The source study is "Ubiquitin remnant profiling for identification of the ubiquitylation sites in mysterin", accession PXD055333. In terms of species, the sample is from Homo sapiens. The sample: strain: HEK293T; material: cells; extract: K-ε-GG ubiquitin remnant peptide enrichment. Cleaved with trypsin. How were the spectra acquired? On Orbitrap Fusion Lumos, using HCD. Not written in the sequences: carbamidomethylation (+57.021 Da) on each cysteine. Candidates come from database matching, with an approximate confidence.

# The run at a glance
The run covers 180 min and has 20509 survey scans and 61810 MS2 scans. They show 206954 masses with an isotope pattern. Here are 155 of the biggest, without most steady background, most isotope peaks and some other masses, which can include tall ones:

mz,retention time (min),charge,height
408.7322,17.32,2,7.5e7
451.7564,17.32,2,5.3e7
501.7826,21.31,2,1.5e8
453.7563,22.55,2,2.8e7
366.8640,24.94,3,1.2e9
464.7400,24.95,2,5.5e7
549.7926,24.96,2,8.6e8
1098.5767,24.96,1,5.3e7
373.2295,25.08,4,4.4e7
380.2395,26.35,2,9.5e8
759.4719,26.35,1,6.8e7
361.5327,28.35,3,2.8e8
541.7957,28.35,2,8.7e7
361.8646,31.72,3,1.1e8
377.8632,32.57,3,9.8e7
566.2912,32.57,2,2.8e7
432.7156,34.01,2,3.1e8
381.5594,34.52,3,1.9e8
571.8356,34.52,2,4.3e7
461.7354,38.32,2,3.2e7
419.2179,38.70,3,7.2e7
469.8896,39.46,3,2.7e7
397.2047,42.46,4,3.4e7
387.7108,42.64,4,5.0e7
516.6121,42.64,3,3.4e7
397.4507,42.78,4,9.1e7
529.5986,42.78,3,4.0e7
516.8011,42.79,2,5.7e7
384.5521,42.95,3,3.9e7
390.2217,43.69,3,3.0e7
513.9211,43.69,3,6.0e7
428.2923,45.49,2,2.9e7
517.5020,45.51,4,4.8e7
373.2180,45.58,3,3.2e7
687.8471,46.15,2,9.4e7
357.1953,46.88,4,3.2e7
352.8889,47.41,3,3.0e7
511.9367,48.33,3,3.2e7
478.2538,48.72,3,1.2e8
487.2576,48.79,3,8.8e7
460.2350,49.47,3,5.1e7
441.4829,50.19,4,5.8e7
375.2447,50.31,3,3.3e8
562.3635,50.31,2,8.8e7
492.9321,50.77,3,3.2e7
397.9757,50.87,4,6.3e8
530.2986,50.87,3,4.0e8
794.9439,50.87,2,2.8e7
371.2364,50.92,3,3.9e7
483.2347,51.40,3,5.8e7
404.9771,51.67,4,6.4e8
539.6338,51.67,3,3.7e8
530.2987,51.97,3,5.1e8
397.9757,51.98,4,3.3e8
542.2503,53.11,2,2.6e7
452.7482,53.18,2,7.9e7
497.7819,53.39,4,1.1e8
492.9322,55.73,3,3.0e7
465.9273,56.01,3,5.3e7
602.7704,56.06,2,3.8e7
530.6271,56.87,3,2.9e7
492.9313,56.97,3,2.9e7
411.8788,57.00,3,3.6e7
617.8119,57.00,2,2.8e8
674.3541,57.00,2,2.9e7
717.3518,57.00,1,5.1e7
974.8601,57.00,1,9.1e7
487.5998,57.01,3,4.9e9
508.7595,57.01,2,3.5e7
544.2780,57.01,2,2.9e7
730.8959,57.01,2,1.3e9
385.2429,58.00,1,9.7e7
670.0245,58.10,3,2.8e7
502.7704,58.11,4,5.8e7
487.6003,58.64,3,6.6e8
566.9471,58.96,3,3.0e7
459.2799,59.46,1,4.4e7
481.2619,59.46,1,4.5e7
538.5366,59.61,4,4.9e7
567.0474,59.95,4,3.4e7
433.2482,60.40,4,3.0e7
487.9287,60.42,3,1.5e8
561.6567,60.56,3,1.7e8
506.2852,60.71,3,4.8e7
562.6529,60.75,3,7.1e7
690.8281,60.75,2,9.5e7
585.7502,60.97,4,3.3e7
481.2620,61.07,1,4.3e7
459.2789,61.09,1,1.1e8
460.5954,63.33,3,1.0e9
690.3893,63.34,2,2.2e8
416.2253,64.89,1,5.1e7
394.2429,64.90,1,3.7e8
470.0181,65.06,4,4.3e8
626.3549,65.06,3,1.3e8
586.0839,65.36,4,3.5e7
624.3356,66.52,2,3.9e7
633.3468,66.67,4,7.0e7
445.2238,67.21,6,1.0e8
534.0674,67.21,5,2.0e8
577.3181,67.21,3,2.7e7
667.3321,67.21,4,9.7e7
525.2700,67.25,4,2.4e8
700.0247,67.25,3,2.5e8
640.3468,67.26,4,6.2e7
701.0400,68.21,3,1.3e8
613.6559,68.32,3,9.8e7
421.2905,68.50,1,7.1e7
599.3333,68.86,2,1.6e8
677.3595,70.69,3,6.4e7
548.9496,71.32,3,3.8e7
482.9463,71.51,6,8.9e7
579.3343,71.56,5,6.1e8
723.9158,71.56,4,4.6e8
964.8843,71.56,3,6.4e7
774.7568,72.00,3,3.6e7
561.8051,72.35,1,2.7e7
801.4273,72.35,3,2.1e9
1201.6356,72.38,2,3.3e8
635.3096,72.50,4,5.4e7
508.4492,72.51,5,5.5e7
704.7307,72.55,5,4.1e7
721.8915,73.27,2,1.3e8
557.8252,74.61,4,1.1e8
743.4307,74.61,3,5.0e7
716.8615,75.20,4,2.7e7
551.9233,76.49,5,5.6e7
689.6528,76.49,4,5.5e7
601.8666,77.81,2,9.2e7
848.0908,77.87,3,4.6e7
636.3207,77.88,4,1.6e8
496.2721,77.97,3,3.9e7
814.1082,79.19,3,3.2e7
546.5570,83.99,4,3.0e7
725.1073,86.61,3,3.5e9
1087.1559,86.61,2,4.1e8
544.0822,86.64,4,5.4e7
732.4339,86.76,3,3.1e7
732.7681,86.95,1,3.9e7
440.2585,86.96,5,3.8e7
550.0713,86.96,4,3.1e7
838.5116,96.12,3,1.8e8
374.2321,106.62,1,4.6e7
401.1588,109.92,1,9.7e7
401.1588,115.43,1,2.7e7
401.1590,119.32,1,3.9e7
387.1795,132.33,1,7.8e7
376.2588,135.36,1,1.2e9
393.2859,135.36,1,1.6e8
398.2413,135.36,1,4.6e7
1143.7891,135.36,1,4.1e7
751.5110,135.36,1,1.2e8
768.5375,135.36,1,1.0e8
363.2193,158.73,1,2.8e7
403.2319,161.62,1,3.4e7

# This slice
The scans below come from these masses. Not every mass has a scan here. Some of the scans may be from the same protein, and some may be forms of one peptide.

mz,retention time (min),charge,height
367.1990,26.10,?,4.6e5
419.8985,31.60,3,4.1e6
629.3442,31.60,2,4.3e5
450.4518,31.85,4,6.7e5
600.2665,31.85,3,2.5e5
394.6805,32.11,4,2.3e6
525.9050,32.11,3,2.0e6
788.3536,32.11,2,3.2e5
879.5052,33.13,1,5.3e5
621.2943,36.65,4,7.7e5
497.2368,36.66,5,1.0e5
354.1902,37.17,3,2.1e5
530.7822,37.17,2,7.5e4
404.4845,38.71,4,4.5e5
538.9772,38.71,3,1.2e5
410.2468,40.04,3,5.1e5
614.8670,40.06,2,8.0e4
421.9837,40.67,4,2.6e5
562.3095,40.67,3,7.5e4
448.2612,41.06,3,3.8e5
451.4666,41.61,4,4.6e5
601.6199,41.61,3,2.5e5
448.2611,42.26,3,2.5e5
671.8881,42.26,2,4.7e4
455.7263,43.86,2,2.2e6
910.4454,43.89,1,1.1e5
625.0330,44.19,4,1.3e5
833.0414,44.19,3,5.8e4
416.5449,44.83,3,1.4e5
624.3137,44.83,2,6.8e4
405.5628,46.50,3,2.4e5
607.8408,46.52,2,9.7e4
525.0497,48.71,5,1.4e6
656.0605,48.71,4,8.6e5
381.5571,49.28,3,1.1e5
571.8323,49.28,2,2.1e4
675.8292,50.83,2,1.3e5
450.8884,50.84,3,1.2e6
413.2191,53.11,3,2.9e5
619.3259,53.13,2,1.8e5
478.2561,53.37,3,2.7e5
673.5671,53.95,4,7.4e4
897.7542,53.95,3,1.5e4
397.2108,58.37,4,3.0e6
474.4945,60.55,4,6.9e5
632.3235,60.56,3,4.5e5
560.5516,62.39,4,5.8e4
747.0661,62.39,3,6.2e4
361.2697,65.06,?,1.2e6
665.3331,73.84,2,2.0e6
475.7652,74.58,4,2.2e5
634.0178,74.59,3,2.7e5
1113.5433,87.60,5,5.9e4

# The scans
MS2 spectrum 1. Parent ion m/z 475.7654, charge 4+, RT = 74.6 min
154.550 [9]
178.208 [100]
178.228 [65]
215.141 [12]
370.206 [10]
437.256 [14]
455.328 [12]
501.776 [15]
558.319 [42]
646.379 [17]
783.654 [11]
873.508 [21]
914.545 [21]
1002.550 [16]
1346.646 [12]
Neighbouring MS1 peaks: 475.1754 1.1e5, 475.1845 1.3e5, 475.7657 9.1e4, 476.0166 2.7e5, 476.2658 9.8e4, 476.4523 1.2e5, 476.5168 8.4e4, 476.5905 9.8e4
Match: QK[GG]VDSLLENLEKIEK
Assignment confidence: strong, 90%
Competing matches: none close
Fragment assignments:
437.26 → y_7^2
501.78 → y_8^2
558.32 → y_9^2
646.38 → y_5
873.51 → y_7
1002.55 → y_8

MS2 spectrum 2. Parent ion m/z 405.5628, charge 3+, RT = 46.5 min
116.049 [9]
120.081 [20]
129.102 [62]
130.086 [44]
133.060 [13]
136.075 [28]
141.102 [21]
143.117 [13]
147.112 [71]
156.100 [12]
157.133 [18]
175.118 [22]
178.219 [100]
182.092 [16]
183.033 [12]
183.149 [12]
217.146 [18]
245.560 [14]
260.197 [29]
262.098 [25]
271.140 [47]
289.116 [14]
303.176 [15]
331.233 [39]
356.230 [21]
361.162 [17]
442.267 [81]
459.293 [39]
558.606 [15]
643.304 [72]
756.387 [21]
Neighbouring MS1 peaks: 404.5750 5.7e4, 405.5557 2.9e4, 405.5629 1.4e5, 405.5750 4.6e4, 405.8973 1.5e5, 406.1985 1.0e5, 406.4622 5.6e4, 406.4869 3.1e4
Match: LK[GG]GDDLQAIK
Assignment confidence: very strong, 99%
Competing matches: none close
Fragment assignments:
129.10 → y_1-H2O
130.09 → y_1-NH3
147.11 → y_1
260.20 → y_2
331.23 → y_3
356.23 → b_2
442.27 → y_4-NH3
459.29 → y_4
643.30 → b_5
756.39 → b_6

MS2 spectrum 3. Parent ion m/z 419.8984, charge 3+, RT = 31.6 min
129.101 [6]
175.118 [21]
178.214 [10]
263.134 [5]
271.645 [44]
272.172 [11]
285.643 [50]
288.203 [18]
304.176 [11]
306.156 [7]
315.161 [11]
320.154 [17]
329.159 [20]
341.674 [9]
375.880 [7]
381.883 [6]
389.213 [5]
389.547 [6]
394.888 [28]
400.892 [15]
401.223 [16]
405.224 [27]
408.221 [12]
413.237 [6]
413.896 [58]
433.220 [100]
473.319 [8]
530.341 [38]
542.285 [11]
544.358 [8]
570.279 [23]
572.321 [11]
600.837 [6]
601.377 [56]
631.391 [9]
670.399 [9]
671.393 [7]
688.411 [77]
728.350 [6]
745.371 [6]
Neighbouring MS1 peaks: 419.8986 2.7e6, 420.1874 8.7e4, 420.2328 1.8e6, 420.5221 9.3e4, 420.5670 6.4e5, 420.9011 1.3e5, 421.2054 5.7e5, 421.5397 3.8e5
Match: RFEHSAK[GG]LR
Assignment confidence: very strong, 99%
Competing matches: none close
Fragment assignments:
175.12 → y_1
285.64 → b_4^2
288.20 → y_2
304.18 → b_2
320.15 → b_5-H2O^2
329.16 → b_5^2
405.22 → a_3
413.24 → y_6^2
413.90 → precursor-H2O^3
433.22 → b_3
530.34 → y_3
542.29 → b_8^2
570.28 → b_4
601.38 → y_4
670.40 → y_5-H2O
688.41 → y_5
728.35 → b_6

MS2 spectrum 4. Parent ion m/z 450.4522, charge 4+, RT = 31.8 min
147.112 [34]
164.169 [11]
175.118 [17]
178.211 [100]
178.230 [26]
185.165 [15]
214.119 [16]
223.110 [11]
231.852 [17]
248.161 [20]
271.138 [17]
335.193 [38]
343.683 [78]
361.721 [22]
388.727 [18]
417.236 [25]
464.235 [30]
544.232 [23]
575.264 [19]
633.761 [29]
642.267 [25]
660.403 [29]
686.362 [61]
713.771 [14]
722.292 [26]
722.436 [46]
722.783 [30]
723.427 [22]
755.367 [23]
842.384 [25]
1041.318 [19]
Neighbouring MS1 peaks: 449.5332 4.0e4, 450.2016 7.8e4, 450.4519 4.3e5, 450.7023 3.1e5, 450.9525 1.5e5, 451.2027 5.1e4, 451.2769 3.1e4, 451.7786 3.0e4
Match: IK[GG]CSGCHSYQESTK
Assignment confidence: very strong, 99%
Competing matches: none close
Fragment assignments:
147.11 → y_1
248.16 → y_2
335.19 → y_3
464.24 → y_4
575.26 → y_5-NH3
633.76 → y_11-NH3^2
642.27 → y_11^2
713.77 → y_12-NH3^2
722.29 → y_12^2
755.37 → y_6
842.38 → y_7

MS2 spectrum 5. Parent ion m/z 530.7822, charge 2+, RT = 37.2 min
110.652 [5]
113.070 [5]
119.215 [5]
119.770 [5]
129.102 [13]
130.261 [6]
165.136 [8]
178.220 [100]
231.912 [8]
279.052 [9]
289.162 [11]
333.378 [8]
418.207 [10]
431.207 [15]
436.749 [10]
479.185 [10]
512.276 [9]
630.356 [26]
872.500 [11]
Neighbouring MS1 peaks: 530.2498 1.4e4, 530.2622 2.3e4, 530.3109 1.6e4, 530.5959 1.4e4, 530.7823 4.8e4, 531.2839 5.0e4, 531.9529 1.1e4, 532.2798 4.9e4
Match: GMK[GG]VIENR
Assignment confidence: very strong, 99%
Competing matches: none close
Fragment assignments:
289.16 → y_2
418.21 → y_3
431.21 → b_3
436.75 → y_6^2
630.36 → y_5
872.50 → y_6

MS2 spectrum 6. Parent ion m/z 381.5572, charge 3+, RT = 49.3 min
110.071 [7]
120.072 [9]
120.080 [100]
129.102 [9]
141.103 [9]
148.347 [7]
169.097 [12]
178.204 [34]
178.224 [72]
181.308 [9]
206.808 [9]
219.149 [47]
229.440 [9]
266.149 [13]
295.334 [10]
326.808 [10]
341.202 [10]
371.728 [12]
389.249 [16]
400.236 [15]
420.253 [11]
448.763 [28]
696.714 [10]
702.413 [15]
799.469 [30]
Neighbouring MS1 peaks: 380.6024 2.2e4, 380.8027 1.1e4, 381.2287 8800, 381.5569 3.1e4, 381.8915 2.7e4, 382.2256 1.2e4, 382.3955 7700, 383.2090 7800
Match: FVPPALEK[GG]K
Assignment confidence: strong, 90%
Competing matches: FVPPALEKK[GG] (very weak, 10%)
Positional isomers that this scan does not fully resolve.
Fragment assignments for the first candidate:
120.08 → F immonium
129.10 → y_1-H2O
141.10 → int(PA-CO)
169.10 → int(PA)
219.15 → a_2
266.15 → int(PPA)
389.25 → y_2
400.24 → y_6^2
448.76 → y_7^2
702.41 → y_5
799.47 → y_6

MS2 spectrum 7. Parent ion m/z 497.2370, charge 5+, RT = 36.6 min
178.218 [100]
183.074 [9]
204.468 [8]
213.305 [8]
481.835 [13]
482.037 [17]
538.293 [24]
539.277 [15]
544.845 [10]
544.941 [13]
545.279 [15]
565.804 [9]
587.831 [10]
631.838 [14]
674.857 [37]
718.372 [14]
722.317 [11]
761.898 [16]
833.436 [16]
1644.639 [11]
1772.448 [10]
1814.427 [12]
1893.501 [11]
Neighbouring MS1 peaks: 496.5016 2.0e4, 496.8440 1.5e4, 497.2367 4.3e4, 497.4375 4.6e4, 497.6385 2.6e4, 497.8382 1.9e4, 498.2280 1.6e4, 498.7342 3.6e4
Match: NDKSEEEQSSSSVK[GG]KDETNVK
Assignment confidence: moderate, 80%
Competing matches: NDKSEEEQSSSSVKK[GG]DETNVK (very weak, 5%)
Positional isomers that this scan does not fully resolve.
Fragment assignments for the first candidate:
538.29 → y_8^2
587.83 → y_9^2
674.86 → y_11^2
718.37 → y_12^2
761.90 → y_13^2
833.44 → y_7

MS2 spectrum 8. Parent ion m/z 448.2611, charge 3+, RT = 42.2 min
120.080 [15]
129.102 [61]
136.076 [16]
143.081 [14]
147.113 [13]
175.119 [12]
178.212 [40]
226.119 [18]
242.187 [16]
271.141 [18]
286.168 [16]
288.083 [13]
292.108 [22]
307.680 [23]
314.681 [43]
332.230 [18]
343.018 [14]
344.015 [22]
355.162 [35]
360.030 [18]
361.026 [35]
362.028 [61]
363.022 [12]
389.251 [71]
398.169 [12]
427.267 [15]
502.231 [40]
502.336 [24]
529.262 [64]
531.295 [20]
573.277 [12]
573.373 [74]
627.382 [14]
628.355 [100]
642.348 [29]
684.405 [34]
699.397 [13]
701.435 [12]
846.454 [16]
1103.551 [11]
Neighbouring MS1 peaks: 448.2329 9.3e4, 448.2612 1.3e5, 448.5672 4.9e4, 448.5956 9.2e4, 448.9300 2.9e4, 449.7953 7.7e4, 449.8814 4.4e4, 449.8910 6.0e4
Match: LKGDDLQAIK[GG]K
Assignment confidence: very strong, 99%
Competing matches: none close
Fragment assignments:
129.10 → y_1-H2O
147.11 → y_1
242.19 → b_2
288.08 → int(GDD)
389.25 → y_2
427.27 → int(AIK[GG])
502.34 → y_3
529.26 → b_5
573.37 → y_4
642.35 → b_6
684.41 → y_5-NH3
701.44 → y_5

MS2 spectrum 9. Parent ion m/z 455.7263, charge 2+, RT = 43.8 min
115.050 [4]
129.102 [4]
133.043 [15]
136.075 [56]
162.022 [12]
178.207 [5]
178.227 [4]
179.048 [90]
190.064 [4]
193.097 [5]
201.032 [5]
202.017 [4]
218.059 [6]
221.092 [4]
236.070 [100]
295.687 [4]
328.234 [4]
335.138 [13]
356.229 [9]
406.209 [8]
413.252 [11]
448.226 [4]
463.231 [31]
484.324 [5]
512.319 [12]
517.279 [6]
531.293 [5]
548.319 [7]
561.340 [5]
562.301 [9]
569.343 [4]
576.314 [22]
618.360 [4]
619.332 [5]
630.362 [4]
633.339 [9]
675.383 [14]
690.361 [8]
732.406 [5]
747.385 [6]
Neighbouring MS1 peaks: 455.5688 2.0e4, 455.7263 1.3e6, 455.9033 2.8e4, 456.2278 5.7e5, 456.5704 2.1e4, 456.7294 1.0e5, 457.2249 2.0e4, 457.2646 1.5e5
Match: YGK[GG]IVGC
Assignment confidence: very strong, 99%
Competing matches: none close
Fragment assignments:
133.04 → C(cam) immonium
136.08 → Y immonium
179.05 → y_1
193.10 → a_2
218.06 → y_2-H2O
221.09 → b_2
236.07 → y_2
328.23 → int(K[GG]I-CO)
335.14 → y_3
356.23 → int(K[GG]I)
413.25 → int(GK[GG]I)
448.23 → y_4
463.23 → b_3
512.32 → int(GK[GG]IV)
548.32 → a_4
576.31 → b_4
675.38 → b_5
690.36 → y_5
732.41 → b_6
747.39 → y_6

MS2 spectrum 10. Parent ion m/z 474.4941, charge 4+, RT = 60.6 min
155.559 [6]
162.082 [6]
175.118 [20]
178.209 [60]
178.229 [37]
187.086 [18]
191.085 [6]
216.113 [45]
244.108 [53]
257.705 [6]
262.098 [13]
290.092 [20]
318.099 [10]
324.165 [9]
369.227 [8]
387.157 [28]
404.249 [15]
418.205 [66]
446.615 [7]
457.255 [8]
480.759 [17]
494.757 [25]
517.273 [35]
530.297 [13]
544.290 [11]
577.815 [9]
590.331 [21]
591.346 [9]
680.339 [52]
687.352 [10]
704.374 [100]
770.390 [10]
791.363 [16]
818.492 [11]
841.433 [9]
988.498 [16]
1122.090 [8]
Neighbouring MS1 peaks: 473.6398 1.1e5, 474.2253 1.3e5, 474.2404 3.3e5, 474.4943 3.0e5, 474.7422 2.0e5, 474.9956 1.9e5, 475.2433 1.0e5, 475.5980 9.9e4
Match: SVHK[GG]GFAFVQYVNER
Assignment confidence: very strong, 99%
Competing matches: none close
Fragment assignments:
175.12 → y_1
324.17 → b_3
418.21 → y_3
494.76 → b_8^2
517.27 → y_4
544.29 → b_9^2
680.34 → y_5
770.39 → b_6
791.36 → y_6-NH3
841.43 → b_7
988.50 → b_8

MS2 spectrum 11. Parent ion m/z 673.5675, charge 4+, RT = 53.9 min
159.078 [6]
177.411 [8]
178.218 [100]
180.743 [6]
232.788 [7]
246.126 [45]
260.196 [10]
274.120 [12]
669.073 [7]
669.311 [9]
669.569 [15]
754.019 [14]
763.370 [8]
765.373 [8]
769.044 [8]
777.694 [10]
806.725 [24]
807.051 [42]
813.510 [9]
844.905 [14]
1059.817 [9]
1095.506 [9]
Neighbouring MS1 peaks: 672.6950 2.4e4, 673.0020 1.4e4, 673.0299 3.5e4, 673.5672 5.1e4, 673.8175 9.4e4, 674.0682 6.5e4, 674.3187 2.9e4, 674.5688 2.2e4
Match: CLSAAEEK[GG]YSQKEDKYEEEIK
Assignment confidence: strong, 85%
Competing matches: none close
Fragment assignments:
246.13 → a_2
260.20 → y_2
274.12 → b_2
669.07 → precursor-H2O^4
669.31 → precursor-NH3^4
754.02 → y_17^3
763.37 → y_12^2
777.69 → y_18^3
806.73 → y_19^3
844.91 → y_13^2

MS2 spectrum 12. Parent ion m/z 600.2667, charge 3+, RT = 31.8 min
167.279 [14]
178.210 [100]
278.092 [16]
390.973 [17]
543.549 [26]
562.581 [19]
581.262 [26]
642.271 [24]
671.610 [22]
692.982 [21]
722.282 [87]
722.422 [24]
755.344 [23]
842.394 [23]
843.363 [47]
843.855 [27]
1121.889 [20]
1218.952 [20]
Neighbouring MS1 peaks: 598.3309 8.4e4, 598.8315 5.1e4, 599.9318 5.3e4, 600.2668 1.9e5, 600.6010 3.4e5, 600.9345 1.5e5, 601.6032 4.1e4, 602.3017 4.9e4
Same neutral mass as scan 4, in a different charge state and at about the same time. Shared peaks include scan 4's y_7, y_11^2 and y_12^2.
Match: IK[GG]CSGCHSYQESTK
Assignment confidence: strong, 90%
Competing matches: none close
Fragment assignments:
642.27 → y_11^2
722.28 → y_12^2
755.34 → y_6
842.39 → y_7
843.36 → y_13^2

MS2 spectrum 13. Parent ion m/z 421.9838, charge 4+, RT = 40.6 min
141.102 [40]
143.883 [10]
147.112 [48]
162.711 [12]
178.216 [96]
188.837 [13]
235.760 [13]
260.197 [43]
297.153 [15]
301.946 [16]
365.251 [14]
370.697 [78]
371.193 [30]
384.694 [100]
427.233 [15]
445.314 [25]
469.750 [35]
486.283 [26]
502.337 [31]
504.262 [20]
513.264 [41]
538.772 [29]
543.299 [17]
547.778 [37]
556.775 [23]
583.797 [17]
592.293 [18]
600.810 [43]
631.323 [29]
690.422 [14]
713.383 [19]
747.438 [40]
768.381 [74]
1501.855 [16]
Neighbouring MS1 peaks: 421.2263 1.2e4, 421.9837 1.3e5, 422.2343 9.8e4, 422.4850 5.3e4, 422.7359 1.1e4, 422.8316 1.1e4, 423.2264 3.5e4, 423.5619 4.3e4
Match: FTRPEHLGSSAK[GG]IK
Assignment confidence: very strong, 99%
Competing matches: none close
Fragment assignments:
147.11 → y_1
260.20 → y_2
384.69 → b_6^2
469.75 → b_8^2
502.34 → y_3
504.26 → b_9-H2O^2
513.26 → b_9^2
547.78 → b_10-H2O^2
556.78 → b_10^2
592.29 → b_11^2
631.32 → b_5
747.44 → y_6
768.38 → b_6

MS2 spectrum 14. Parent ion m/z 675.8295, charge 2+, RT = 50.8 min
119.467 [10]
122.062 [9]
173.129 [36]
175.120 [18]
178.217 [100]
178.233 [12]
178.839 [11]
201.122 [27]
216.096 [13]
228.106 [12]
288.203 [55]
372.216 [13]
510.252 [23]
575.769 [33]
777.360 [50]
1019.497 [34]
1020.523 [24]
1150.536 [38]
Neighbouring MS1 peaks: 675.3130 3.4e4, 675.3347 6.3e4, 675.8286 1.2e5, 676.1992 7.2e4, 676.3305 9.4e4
Match: SIMK[GG]CDVDIR
Assignment confidence: very strong, 99%
Competing matches: none close
Fragment assignments:
173.13 → a_2
175.12 → y_1
201.12 → b_2
288.20 → y_2
510.25 → y_7^2
575.77 → y_8^2
777.36 → y_6
1019.50 → y_7
1150.54 → y_8

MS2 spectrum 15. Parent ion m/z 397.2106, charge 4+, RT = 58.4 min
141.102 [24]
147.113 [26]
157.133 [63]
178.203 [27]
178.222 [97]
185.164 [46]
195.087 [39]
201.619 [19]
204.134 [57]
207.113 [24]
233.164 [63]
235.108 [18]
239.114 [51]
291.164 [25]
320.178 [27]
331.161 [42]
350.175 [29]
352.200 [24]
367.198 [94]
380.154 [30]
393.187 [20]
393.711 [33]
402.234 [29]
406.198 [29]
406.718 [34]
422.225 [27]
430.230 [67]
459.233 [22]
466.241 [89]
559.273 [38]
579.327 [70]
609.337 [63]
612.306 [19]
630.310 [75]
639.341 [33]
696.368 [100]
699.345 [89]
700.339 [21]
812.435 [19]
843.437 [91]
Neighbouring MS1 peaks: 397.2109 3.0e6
Match: KSDVEAIFSK[GG]YGK
Assignment confidence: very strong, 99%
Competing matches: none close
Fragment assignments:
147.11 → y_1
204.13 → y_2
207.11 → int(FS-CO)
235.11 → int(FS)
331.16 → b_3
350.18 → y_3-NH3
367.20 → y_3
402.23 → a_4
422.23 → y_6^2
430.23 → b_4
559.27 → b_5
609.34 → y_4
630.31 → b_6
696.37 → y_5
843.44 → y_6

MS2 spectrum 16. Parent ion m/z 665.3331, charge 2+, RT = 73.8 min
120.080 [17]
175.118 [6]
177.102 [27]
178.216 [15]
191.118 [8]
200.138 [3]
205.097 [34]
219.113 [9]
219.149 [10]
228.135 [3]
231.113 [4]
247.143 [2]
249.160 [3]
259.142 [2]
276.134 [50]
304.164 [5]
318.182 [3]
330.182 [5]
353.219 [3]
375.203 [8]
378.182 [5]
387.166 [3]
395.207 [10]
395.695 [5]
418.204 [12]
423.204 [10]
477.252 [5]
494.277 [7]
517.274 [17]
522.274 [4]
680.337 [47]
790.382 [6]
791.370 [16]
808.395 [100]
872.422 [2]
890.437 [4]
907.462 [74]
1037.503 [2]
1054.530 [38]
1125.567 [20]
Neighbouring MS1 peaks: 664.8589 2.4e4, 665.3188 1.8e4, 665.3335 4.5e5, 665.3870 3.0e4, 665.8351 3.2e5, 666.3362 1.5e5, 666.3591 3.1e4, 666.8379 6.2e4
Against scan 10, this peptide measures about 565.30 Da lighter. The peaks in common include that scan's y_1, y_3, y_4 and y_5. Shifted by that mass: scan 10's b_6 to 205.10 (b_2 here), b_7 to 276.13 (b_3 here), b_8 to 423.20 (b_4 here).
Match: GFAFVQYVNER
Assignment confidence: very strong, 99%
Competing matches: none close
Fragment assignments:
120.08 → F immonium
175.12 → y_1
177.10 → a_2
191.12 → int(FA-CO)
200.14 → int(VQ-CO)
205.10 → b_2
219.11 → int(FA)
219.15 → int(FV-CO)
228.14 → int(VQ)
247.14 → int(FV)
276.13 → b_3
304.16 → y_2
318.18 → int(AFV)
375.20 → int(FVQ)
395.21 → a_4
395.70 → y_6-H2O^2
418.20 → y_3
423.20 → b_4
494.28 → a_5
517.27 → y_4
522.27 → b_5
680.34 → y_5
790.38 → y_6-H2O
791.37 → y_6-NH3
808.40 → y_6
890.44 → y_7-NH3
907.46 → y_7
1037.50 → y_8-NH3
1054.53 → y_8
1125.57 → y_9

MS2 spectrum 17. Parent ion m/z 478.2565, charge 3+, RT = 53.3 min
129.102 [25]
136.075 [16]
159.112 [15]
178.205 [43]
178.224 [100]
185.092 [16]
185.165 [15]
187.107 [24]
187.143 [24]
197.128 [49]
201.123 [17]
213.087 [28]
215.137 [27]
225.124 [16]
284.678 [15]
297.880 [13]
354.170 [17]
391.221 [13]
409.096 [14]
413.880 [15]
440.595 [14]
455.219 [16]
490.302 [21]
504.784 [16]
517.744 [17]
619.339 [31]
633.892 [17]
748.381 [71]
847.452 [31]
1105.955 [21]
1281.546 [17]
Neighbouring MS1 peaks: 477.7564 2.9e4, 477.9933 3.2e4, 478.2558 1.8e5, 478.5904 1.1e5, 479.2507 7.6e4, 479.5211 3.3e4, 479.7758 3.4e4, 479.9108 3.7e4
Match: EIETLVEEK[GG]TK
Assignment confidence: strong, 85%
Competing matches: none close
Fragment assignments:
129.10 → y_1-H2O
215.14 → a_2
225.12 → b_2-H2O
354.17 → b_3-H2O
455.22 → b_4-H2O
490.30 → y_3
619.34 → y_4
748.38 → y_5
847.45 → y_6

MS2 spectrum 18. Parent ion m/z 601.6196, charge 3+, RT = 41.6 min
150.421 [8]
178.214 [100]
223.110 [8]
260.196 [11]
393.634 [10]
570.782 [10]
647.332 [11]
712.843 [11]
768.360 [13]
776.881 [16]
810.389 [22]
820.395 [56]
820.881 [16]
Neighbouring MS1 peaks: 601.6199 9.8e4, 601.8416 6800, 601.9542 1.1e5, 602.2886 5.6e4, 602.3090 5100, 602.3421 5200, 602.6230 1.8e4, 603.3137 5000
Match: YSQK[GG]EDKYEEEIK
Assignment confidence: moderate, 65%
Competing matches: YSQKEDK[GG]YEEEIK (very weak, 35%)
Positional isomers that this scan does not fully resolve.
Fragment assignments for the first candidate:
223.11 → a_2
260.20 → y_2
647.33 → y_5
712.84 → y_10^2
768.36 → y_11-NH3^2
776.88 → y_11^2
810.39 → y_6
820.40 → y_12^2

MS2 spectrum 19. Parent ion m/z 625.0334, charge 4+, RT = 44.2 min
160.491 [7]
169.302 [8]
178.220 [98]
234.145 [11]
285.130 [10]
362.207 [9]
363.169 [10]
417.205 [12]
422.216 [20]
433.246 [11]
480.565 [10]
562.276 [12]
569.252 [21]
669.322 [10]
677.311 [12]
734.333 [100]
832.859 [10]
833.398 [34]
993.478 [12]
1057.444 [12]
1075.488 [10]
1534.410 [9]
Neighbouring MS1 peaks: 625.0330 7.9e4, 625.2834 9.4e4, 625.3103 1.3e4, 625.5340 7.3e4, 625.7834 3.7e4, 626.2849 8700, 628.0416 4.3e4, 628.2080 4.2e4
Match: HQGVM[Oxidation]VGM[Oxidation]GQK[GG]DSYVGDEAQSK
Assignment confidence: very strong, 99%
Competing matches: none close
Fragment assignments:
234.15 → y_2
285.13 → b_5^2
362.21 → y_3
363.17 → b_7^2
417.21 → y_8^2
422.22 → b_4
433.25 → y_4
562.28 → y_5
569.25 → b_5
677.31 → y_6
734.33 → y_7
832.86 → b_14^2
833.40 → y_8
1057.44 → b_10

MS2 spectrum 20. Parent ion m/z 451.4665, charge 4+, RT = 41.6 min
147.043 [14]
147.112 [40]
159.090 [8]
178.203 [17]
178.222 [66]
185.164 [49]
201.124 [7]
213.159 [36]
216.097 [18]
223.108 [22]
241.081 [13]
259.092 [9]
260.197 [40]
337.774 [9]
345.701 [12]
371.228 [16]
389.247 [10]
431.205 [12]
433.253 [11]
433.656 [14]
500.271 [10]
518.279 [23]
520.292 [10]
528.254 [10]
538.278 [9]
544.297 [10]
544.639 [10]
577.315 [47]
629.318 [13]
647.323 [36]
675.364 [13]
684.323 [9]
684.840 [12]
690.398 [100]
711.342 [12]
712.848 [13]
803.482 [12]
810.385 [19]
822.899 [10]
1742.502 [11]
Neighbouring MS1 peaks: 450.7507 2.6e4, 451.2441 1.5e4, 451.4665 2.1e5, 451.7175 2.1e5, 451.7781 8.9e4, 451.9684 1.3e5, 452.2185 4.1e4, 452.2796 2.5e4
Match: YSQKEDK[GG]YEEEIK
Assignment confidence: weak, 55%
Competing matches: YSQK[GG]EDKYEEEIK (weak, 40%)
Positional isomers that this scan does not fully resolve.
Fragment assignments for the first candidate:
147.11 → y_1
223.11 → a_2
260.20 → y_2
371.23 → y_3-H2O
500.27 → y_4-H2O
518.28 → y_4
629.32 → y_5-H2O
647.32 → y_5
712.85 → y_10^2
810.39 → y_6

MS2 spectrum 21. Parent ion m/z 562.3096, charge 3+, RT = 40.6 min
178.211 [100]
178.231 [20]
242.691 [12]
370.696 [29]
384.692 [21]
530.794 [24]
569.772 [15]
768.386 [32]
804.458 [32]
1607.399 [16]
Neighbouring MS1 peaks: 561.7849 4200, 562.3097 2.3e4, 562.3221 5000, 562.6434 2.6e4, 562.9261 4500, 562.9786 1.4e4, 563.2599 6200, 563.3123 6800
Match: FTRPEHLGSSAK[GG]IK
Assignment confidence: weak, 55%
Competing matches: none close
Fragment assignments:
384.69 → b_6^2
768.39 → b_6
804.46 → y_7

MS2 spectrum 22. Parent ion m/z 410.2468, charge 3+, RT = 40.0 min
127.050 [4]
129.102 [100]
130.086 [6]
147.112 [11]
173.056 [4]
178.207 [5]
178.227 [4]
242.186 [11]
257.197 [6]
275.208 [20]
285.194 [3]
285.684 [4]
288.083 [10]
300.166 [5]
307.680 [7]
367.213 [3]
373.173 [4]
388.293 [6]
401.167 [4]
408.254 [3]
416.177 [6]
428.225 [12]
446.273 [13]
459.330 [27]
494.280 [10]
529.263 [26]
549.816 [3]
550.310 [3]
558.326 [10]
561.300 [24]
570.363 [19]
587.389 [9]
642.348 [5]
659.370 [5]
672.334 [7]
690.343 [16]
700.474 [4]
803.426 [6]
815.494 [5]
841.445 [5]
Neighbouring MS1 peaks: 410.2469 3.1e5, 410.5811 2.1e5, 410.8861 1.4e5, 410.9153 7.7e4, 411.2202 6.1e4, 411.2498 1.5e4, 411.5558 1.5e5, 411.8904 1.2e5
Relative to scan 8, this peptide measures about 114.04 Da lighter. Shared peaks include scan 8's b_2, b_5, b_6 and y_1. Moved by the same mass: scan 8's y_2 to 275.21, y_3 to 388.29, y_4 to 459.33, y_5 to 587.39.
Match: LKGDDLQAIKK
Assignment confidence: very strong, 99%
Competing matches: none close
Fragment assignments:
129.10 → y_1-H2O
130.09 → y_1-NH3
147.11 → y_1
173.06 → int(GD)
242.19 → b_2
257.20 → y_2-H2O
275.21 → y_2
285.68 → y_5-NH3^2
288.08 → int(GDD)
388.29 → y_3
401.17 → int(GDDL)
408.25 → y_7^2
416.18 → int(KGDD)
459.33 → y_4
494.28 → y_9^2
529.26 → b_5
549.82 → y_10-NH3^2
558.33 → y_10^2
570.36 → y_5-NH3
587.39 → y_5
642.35 → b_6
700.47 → y_6
815.49 → y_7
841.45 → b_8

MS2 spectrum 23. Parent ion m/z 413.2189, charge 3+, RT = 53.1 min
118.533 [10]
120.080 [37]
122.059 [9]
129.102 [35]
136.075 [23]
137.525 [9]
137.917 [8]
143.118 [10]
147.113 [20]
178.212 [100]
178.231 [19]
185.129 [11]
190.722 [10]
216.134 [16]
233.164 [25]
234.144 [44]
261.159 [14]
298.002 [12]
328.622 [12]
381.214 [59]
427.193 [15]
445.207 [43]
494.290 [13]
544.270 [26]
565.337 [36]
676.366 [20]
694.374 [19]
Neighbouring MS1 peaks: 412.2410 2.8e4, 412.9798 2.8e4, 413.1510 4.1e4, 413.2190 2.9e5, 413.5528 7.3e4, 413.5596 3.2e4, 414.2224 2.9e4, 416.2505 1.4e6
Match: K[GG]SDVEAIFSK
Assignment confidence: very strong, 99%
Competing matches: none close
Fragment assignments:
120.08 → F immonium
129.10 → y_1-H2O
147.11 → y_1
185.13 → int(AI)
216.13 → y_2-H2O
233.16 → int(IF-CO)
234.14 → y_2
261.16 → int(IF)
381.21 → y_3
427.19 → b_3-H2O
445.21 → b_3
494.29 → y_4
544.27 → b_4
565.34 → y_5
676.37 → y_6-H2O
694.37 → y_6

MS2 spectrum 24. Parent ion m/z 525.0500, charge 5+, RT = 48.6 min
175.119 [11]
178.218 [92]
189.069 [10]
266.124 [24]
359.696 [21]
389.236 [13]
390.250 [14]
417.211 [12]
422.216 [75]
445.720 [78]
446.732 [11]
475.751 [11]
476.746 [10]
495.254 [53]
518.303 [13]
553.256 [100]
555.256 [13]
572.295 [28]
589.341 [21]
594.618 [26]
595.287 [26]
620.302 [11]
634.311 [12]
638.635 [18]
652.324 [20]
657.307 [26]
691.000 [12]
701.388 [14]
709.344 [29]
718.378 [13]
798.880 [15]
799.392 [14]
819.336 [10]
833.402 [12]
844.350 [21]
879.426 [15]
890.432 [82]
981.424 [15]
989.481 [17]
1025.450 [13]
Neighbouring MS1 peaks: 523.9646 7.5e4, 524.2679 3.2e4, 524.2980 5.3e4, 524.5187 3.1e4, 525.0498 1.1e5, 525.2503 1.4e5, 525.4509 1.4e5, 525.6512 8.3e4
Match: HQGVMVGMGQK[GG]DSYVGDEAQSKR
Assignment confidence: very strong, 99%
Competing matches: none close
Fragment assignments:
175.12 → y_1
189.07 → int(GM)
266.12 → b_2
359.70 → y_6^2
390.25 → y_3
417.21 → y_7^2
422.22 → b_4
445.72 → y_8^2
495.25 → y_9^2
518.30 → y_4
553.26 → b_5
589.34 → y_5
594.62 → y_15^3
620.30 → y_11^2
634.31 → b_11^2
652.32 → b_6
657.31 → y_17^3
709.34 → b_7
718.38 → y_6
798.88 → y_13^2
833.40 → y_7
890.43 → y_8
1025.45 → b_10

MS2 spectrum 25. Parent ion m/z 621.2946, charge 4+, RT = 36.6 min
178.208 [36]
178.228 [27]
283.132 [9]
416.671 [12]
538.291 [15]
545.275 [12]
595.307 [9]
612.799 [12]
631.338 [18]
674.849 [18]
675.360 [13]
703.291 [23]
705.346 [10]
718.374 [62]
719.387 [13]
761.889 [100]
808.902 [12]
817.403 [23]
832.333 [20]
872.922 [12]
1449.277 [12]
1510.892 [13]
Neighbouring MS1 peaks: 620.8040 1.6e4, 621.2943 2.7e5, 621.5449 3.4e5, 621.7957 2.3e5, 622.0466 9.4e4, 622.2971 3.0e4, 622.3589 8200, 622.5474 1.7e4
Match: NDKSEEEQSSSSVK[GG]KDETNVK
Assignment confidence: weak, 50%
Competing matches: NDKSEEEQSSSSVKK[GG]DETNVK (very weak, 35%)
Positional isomers that this scan does not fully resolve.
Fragment assignments for the first candidate:
416.67 → b_7^2
538.29 → y_8^2
631.34 → y_10^2
703.29 → b_6
705.35 → y_6
718.37 → y_12^2
761.89 → y_13^2
817.40 → y_14-NH3^2
832.33 → b_7

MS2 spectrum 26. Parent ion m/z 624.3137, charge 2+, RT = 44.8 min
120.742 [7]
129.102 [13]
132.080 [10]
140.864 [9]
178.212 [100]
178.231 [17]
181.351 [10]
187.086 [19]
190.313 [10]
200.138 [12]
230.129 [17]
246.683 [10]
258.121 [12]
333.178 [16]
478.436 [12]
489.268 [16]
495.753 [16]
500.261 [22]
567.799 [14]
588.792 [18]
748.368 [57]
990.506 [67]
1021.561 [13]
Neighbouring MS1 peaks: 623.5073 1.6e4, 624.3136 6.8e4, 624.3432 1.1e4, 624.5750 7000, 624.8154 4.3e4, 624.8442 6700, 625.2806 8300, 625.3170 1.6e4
Match: AWK[GG]MQGVGEK
Assignment confidence: very strong, 99%
Competing matches: none close
Fragment assignments:
129.10 → y_1-H2O
230.13 → a_2
258.12 → b_2
333.18 → y_3
489.27 → y_5
495.75 → y_8^2
500.26 → b_3
588.79 → y_9^2
748.37 → y_7
990.51 → y_8

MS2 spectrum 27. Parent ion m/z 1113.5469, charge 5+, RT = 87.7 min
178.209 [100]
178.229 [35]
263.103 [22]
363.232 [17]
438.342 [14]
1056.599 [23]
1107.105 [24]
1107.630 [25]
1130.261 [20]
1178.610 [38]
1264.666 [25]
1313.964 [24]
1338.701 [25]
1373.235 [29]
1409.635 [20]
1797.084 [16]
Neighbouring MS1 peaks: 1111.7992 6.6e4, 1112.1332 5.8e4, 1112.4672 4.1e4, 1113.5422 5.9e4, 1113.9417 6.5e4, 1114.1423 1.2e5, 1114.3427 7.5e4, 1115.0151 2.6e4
Match: no peptide assigned

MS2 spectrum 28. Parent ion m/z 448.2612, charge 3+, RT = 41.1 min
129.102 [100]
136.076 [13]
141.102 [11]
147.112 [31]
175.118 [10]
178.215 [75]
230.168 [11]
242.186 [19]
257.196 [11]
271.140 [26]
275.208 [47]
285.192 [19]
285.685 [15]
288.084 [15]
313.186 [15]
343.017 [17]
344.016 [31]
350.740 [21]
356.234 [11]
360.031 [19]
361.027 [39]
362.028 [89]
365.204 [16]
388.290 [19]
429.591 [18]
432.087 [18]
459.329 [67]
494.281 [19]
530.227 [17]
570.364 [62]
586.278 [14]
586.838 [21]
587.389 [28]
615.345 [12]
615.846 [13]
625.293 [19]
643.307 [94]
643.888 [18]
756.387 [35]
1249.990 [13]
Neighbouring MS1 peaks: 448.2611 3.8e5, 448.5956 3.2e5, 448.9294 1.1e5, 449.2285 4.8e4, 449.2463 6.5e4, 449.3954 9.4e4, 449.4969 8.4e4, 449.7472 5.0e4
Relative to scan 22, this peptide measures about 114.04 Da heavier. Recurring here: scan 22's y_1, y_2, y_3, y_4, y_5 and y_9^2. Shifted by that mass, divided by the ion's charge: scan 22's b_2 to 356.23, b_5 to 643.31, b_6 to 756.39, y_10^2 to 615.35.
Match: LK[GG]GDDLQAIKK
Assignment confidence: very strong, 99%
Competing matches: none close
Fragment assignments:
129.10 → y_1-H2O
147.11 → y_1
230.17 → y_4^2
242.19 → int(IK)
257.20 → y_2-H2O
275.21 → y_2
285.69 → y_5-NH3^2
288.08 → int(GDD)
313.19 → int(LQA)
350.74 → y_6^2
356.23 → b_2
388.29 → y_3
459.33 → y_4
494.28 → y_9^2
570.36 → y_5-NH3
587.39 → y_5
615.35 → y_10^2
615.85 → y_10^2+i
625.29 → b_5-H2O
643.31 → b_5
756.39 → b_6

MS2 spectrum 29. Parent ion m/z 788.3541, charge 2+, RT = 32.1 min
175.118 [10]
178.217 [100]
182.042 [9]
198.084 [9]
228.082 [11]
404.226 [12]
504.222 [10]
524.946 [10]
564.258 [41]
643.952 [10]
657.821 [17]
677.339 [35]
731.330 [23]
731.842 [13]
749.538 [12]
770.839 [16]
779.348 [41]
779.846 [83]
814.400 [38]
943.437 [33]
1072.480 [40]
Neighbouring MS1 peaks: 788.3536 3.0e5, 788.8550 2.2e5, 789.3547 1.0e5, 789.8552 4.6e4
Match: CTK[GG]EEHLCTQR
Assignment confidence: very strong, 99%
Competing matches: none close
Fragment assignments:
175.12 → y_1
404.23 → y_3
504.22 → b_3
564.26 → y_4
657.82 → y_9^2
677.34 → y_5
779.35 → precursor-H2O^2
779.85 → precursor-NH3^2
814.40 → y_6
943.44 → y_7
1072.48 → y_8

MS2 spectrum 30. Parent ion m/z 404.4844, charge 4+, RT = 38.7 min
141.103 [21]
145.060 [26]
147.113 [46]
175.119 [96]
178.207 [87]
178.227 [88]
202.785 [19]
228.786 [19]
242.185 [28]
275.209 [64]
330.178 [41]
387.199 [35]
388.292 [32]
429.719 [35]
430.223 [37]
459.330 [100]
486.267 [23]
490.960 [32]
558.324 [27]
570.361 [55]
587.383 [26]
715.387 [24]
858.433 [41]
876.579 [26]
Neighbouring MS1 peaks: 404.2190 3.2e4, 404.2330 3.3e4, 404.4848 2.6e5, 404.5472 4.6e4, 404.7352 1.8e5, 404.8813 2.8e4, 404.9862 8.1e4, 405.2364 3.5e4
Relative to scan 28, this peptide measures about 272.15 Da heavier. Shared peaks include that scan's y_1, y_2, y_3, y_4 and y_5.
Match: SGK[GG]LKGDDLQAIKK
Assignment confidence: very strong, 98%
Competing matches: none close
Fragment assignments:
145.06 → b_2
147.11 → y_1
242.19 → int(LK)
275.21 → y_2
387.20 → b_3
388.29 → y_3
459.33 → y_4
490.96 → y_12^3
558.32 → y_10^2
570.36 → y_5-NH3
587.38 → y_5

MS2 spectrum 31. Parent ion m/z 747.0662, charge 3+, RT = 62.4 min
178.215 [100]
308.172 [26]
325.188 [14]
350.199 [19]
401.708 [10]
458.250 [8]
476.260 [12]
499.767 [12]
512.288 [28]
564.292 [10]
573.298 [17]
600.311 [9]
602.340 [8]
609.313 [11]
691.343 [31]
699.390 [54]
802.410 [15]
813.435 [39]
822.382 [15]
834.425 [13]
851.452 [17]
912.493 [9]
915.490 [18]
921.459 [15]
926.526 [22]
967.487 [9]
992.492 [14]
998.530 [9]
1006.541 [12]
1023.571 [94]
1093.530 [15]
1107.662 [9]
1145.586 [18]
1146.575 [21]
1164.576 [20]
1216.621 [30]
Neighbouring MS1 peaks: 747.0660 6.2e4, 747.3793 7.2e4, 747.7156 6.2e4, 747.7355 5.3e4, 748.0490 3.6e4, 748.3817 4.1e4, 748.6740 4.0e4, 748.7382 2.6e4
Match: PEEHPVLLTEAPLNPK[GG]ANR
Assignment confidence: strong, 90%
Competing matches: none close
Fragment assignments:
325.19 → int(PLN)
350.20 → y_5^2
401.71 → b_7^2
458.25 → b_8^2
499.77 → b_9-H2O^2
512.29 → y_8^2
564.29 → b_10-H2O^2
573.30 → b_10^2
602.34 → y_4
699.39 → y_5
802.41 → b_7
813.44 → y_6
915.49 → b_8
926.53 → y_7
998.53 → b_9-H2O
1006.54 → y_8-NH3
1023.57 → y_8
1145.59 → b_10
1216.62 → b_11

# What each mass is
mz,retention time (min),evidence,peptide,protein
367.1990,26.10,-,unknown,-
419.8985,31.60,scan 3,RFEHSAK[GG]LR,USP22
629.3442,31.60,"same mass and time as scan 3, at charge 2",RFEHSAK[GG]LR,USP22
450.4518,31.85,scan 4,IK[GG]CSGCHSYQESTK,USP22
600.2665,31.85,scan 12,IK[GG]CSGCHSYQESTK,USP22
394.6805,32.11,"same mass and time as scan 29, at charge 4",CTK[GG]EEHLCTQR,TPM3
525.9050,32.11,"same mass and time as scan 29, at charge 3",CTK[GG]EEHLCTQR,TPM3
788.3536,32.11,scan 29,CTK[GG]EEHLCTQR,TPM3
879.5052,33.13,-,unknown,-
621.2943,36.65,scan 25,NDKSEEEQSSSSVK[GG]KDETNVK (site uncertain),HNRNPC
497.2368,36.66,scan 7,NDKSEEEQSSSSVK[GG]KDETNVK (site uncertain),HNRNPC
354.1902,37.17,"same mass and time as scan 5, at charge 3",GMK[GG]VIENR,TPM3 (or a close relative)
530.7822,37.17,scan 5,GMK[GG]VIENR,TPM3 (or a close relative)
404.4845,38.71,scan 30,SGK[GG]LKGDDLQAIKK,HNRNPC
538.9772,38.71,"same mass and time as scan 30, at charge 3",SGK[GG]LKGDDLQAIKK,HNRNPC
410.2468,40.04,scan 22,LKGDDLQAIKK,HNRNPC
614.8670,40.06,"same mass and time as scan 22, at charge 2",LKGDDLQAIKK,HNRNPC
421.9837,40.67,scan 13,FTRPEHLGSSAK[GG]IK,USP22 (or a close relative)
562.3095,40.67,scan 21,FTRPEHLGSSAK[GG]IK (uncertain),"USP22 (or a close relative), if the peptide is right"
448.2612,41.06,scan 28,LK[GG]GDDLQAIKK,HNRNPC
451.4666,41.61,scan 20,YSQKEDK[GG]YEEEIK (site uncertain),TPM3 (or a close relative)
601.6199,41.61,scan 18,YSQK[GG]EDKYEEEIK (site uncertain),TPM3 (or a close relative)
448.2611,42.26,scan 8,LKGDDLQAIK[GG]K,HNRNPC
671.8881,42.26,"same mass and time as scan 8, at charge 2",LKGDDLQAIK[GG]K,HNRNPC
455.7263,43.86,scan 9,YGK[GG]IVGC,HNRNPC (or a close relative)
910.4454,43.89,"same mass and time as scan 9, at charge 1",YGK[GG]IVGC,HNRNPC (or a close relative)
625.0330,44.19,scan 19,HQGVM[Oxidation]VGM[Oxidation]GQK[GG]DSYVGDEAQSK,ACTG1 (or a close relative)
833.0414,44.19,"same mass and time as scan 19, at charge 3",HQGVM[Oxidation]VGM[Oxidation]GQK[GG]DSYVGDEAQSK,ACTG1 (or a close relative)
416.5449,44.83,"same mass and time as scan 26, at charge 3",AWK[GG]MQGVGEK,USP22
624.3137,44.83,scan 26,AWK[GG]MQGVGEK,USP22
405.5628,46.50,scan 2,LK[GG]GDDLQAIK,HNRNPC (or a close relative)
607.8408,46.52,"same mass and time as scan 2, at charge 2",LK[GG]GDDLQAIK,HNRNPC (or a close relative)
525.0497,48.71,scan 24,HQGVMVGMGQK[GG]DSYVGDEAQSKR,ACTG1 (or a close relative)
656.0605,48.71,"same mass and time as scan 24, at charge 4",HQGVMVGMGQK[GG]DSYVGDEAQSKR,ACTG1 (or a close relative)
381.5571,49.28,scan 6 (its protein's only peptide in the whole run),FVPPALEK[GG]K (site uncertain),NAXE (rests on one peptide)
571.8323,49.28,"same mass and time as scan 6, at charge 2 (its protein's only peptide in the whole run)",FVPPALEK[GG]K (site uncertain),NAXE (rests on one peptide)
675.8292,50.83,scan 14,SIMK[GG]CDVDIR,ACTG1 (or a close relative)
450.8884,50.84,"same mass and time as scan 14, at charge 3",SIMK[GG]CDVDIR,ACTG1 (or a close relative)
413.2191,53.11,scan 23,K[GG]SDVEAIFSK,HNRNPC (or a close relative)
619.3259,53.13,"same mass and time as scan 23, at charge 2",K[GG]SDVEAIFSK,HNRNPC (or a close relative)
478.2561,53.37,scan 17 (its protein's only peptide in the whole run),EIETLVEEK[GG]TK,P3H1 (rests on one peptide)
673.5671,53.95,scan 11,CLSAAEEK[GG]YSQKEDKYEEEIK,TPM3 (or a close relative)
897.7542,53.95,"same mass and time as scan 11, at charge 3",CLSAAEEK[GG]YSQKEDKYEEEIK,TPM3 (or a close relative)
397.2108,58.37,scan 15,KSDVEAIFSK[GG]YGK,HNRNPC (or a close relative)
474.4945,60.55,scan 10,SVHK[GG]GFAFVQYVNER,HNRNPC
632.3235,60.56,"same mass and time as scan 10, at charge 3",SVHK[GG]GFAFVQYVNER,HNRNPC
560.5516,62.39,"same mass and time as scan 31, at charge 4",PEEHPVLLTEAPLNPK[GG]ANR,ACTG1 (or a close relative)
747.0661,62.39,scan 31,PEEHPVLLTEAPLNPK[GG]ANR,ACTG1 (or a close relative)
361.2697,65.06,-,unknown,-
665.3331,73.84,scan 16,GFAFVQYVNER,HNRNPC
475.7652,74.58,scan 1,QK[GG]VDSLLENLEKIEK,HNRNPC (or a close relative)
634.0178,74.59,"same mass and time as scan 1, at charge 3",QK[GG]VDSLLENLEKIEK,HNRNPC (or a close relative)
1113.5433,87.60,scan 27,unknown,-

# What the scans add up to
- Scans 1, 2, 7, 8, 9, 10, 15, 16, 22, 23, 25, 28 and 30: 10 peptides of Heterogeneous nuclear ribonucleoproteins C1/C2 (HNRNPC, P07910). These scans cover residues 30-61, 185-198, 205-219 and 230-250 of its 306 residues. 5 of the peptides could also come from a close relative.
- Scans 3, 4, 12, 13 and 26: 4 peptides of Ubiquitin carboxyl-terminal hydrolase 22 (USP22, Q9UPT9). These scans cover residues 135-144, 369-394 and 411-419 of its 525 residues. 1 of the peptides could also come from a close relative. Scan 21 may belong here too.
- Scans 5, 11, 18, 20 and 29: 4 peptides of Isoform 2 of Tropomyosin alpha-3 chain (TPM3, P06753-2). These scans cover residues 90-97, 170-190 and 226-236 of its 248 residues. 3 of the peptides could also come from a close relative.
- Scans 14, 19, 24 and 31: 4 peptides of Actin, cytoplasmic 2 (ACTG1, P63261). These scans cover residues 40-62, 98-116 and 281-290 of its 375 residues. Each could also come from a close relative.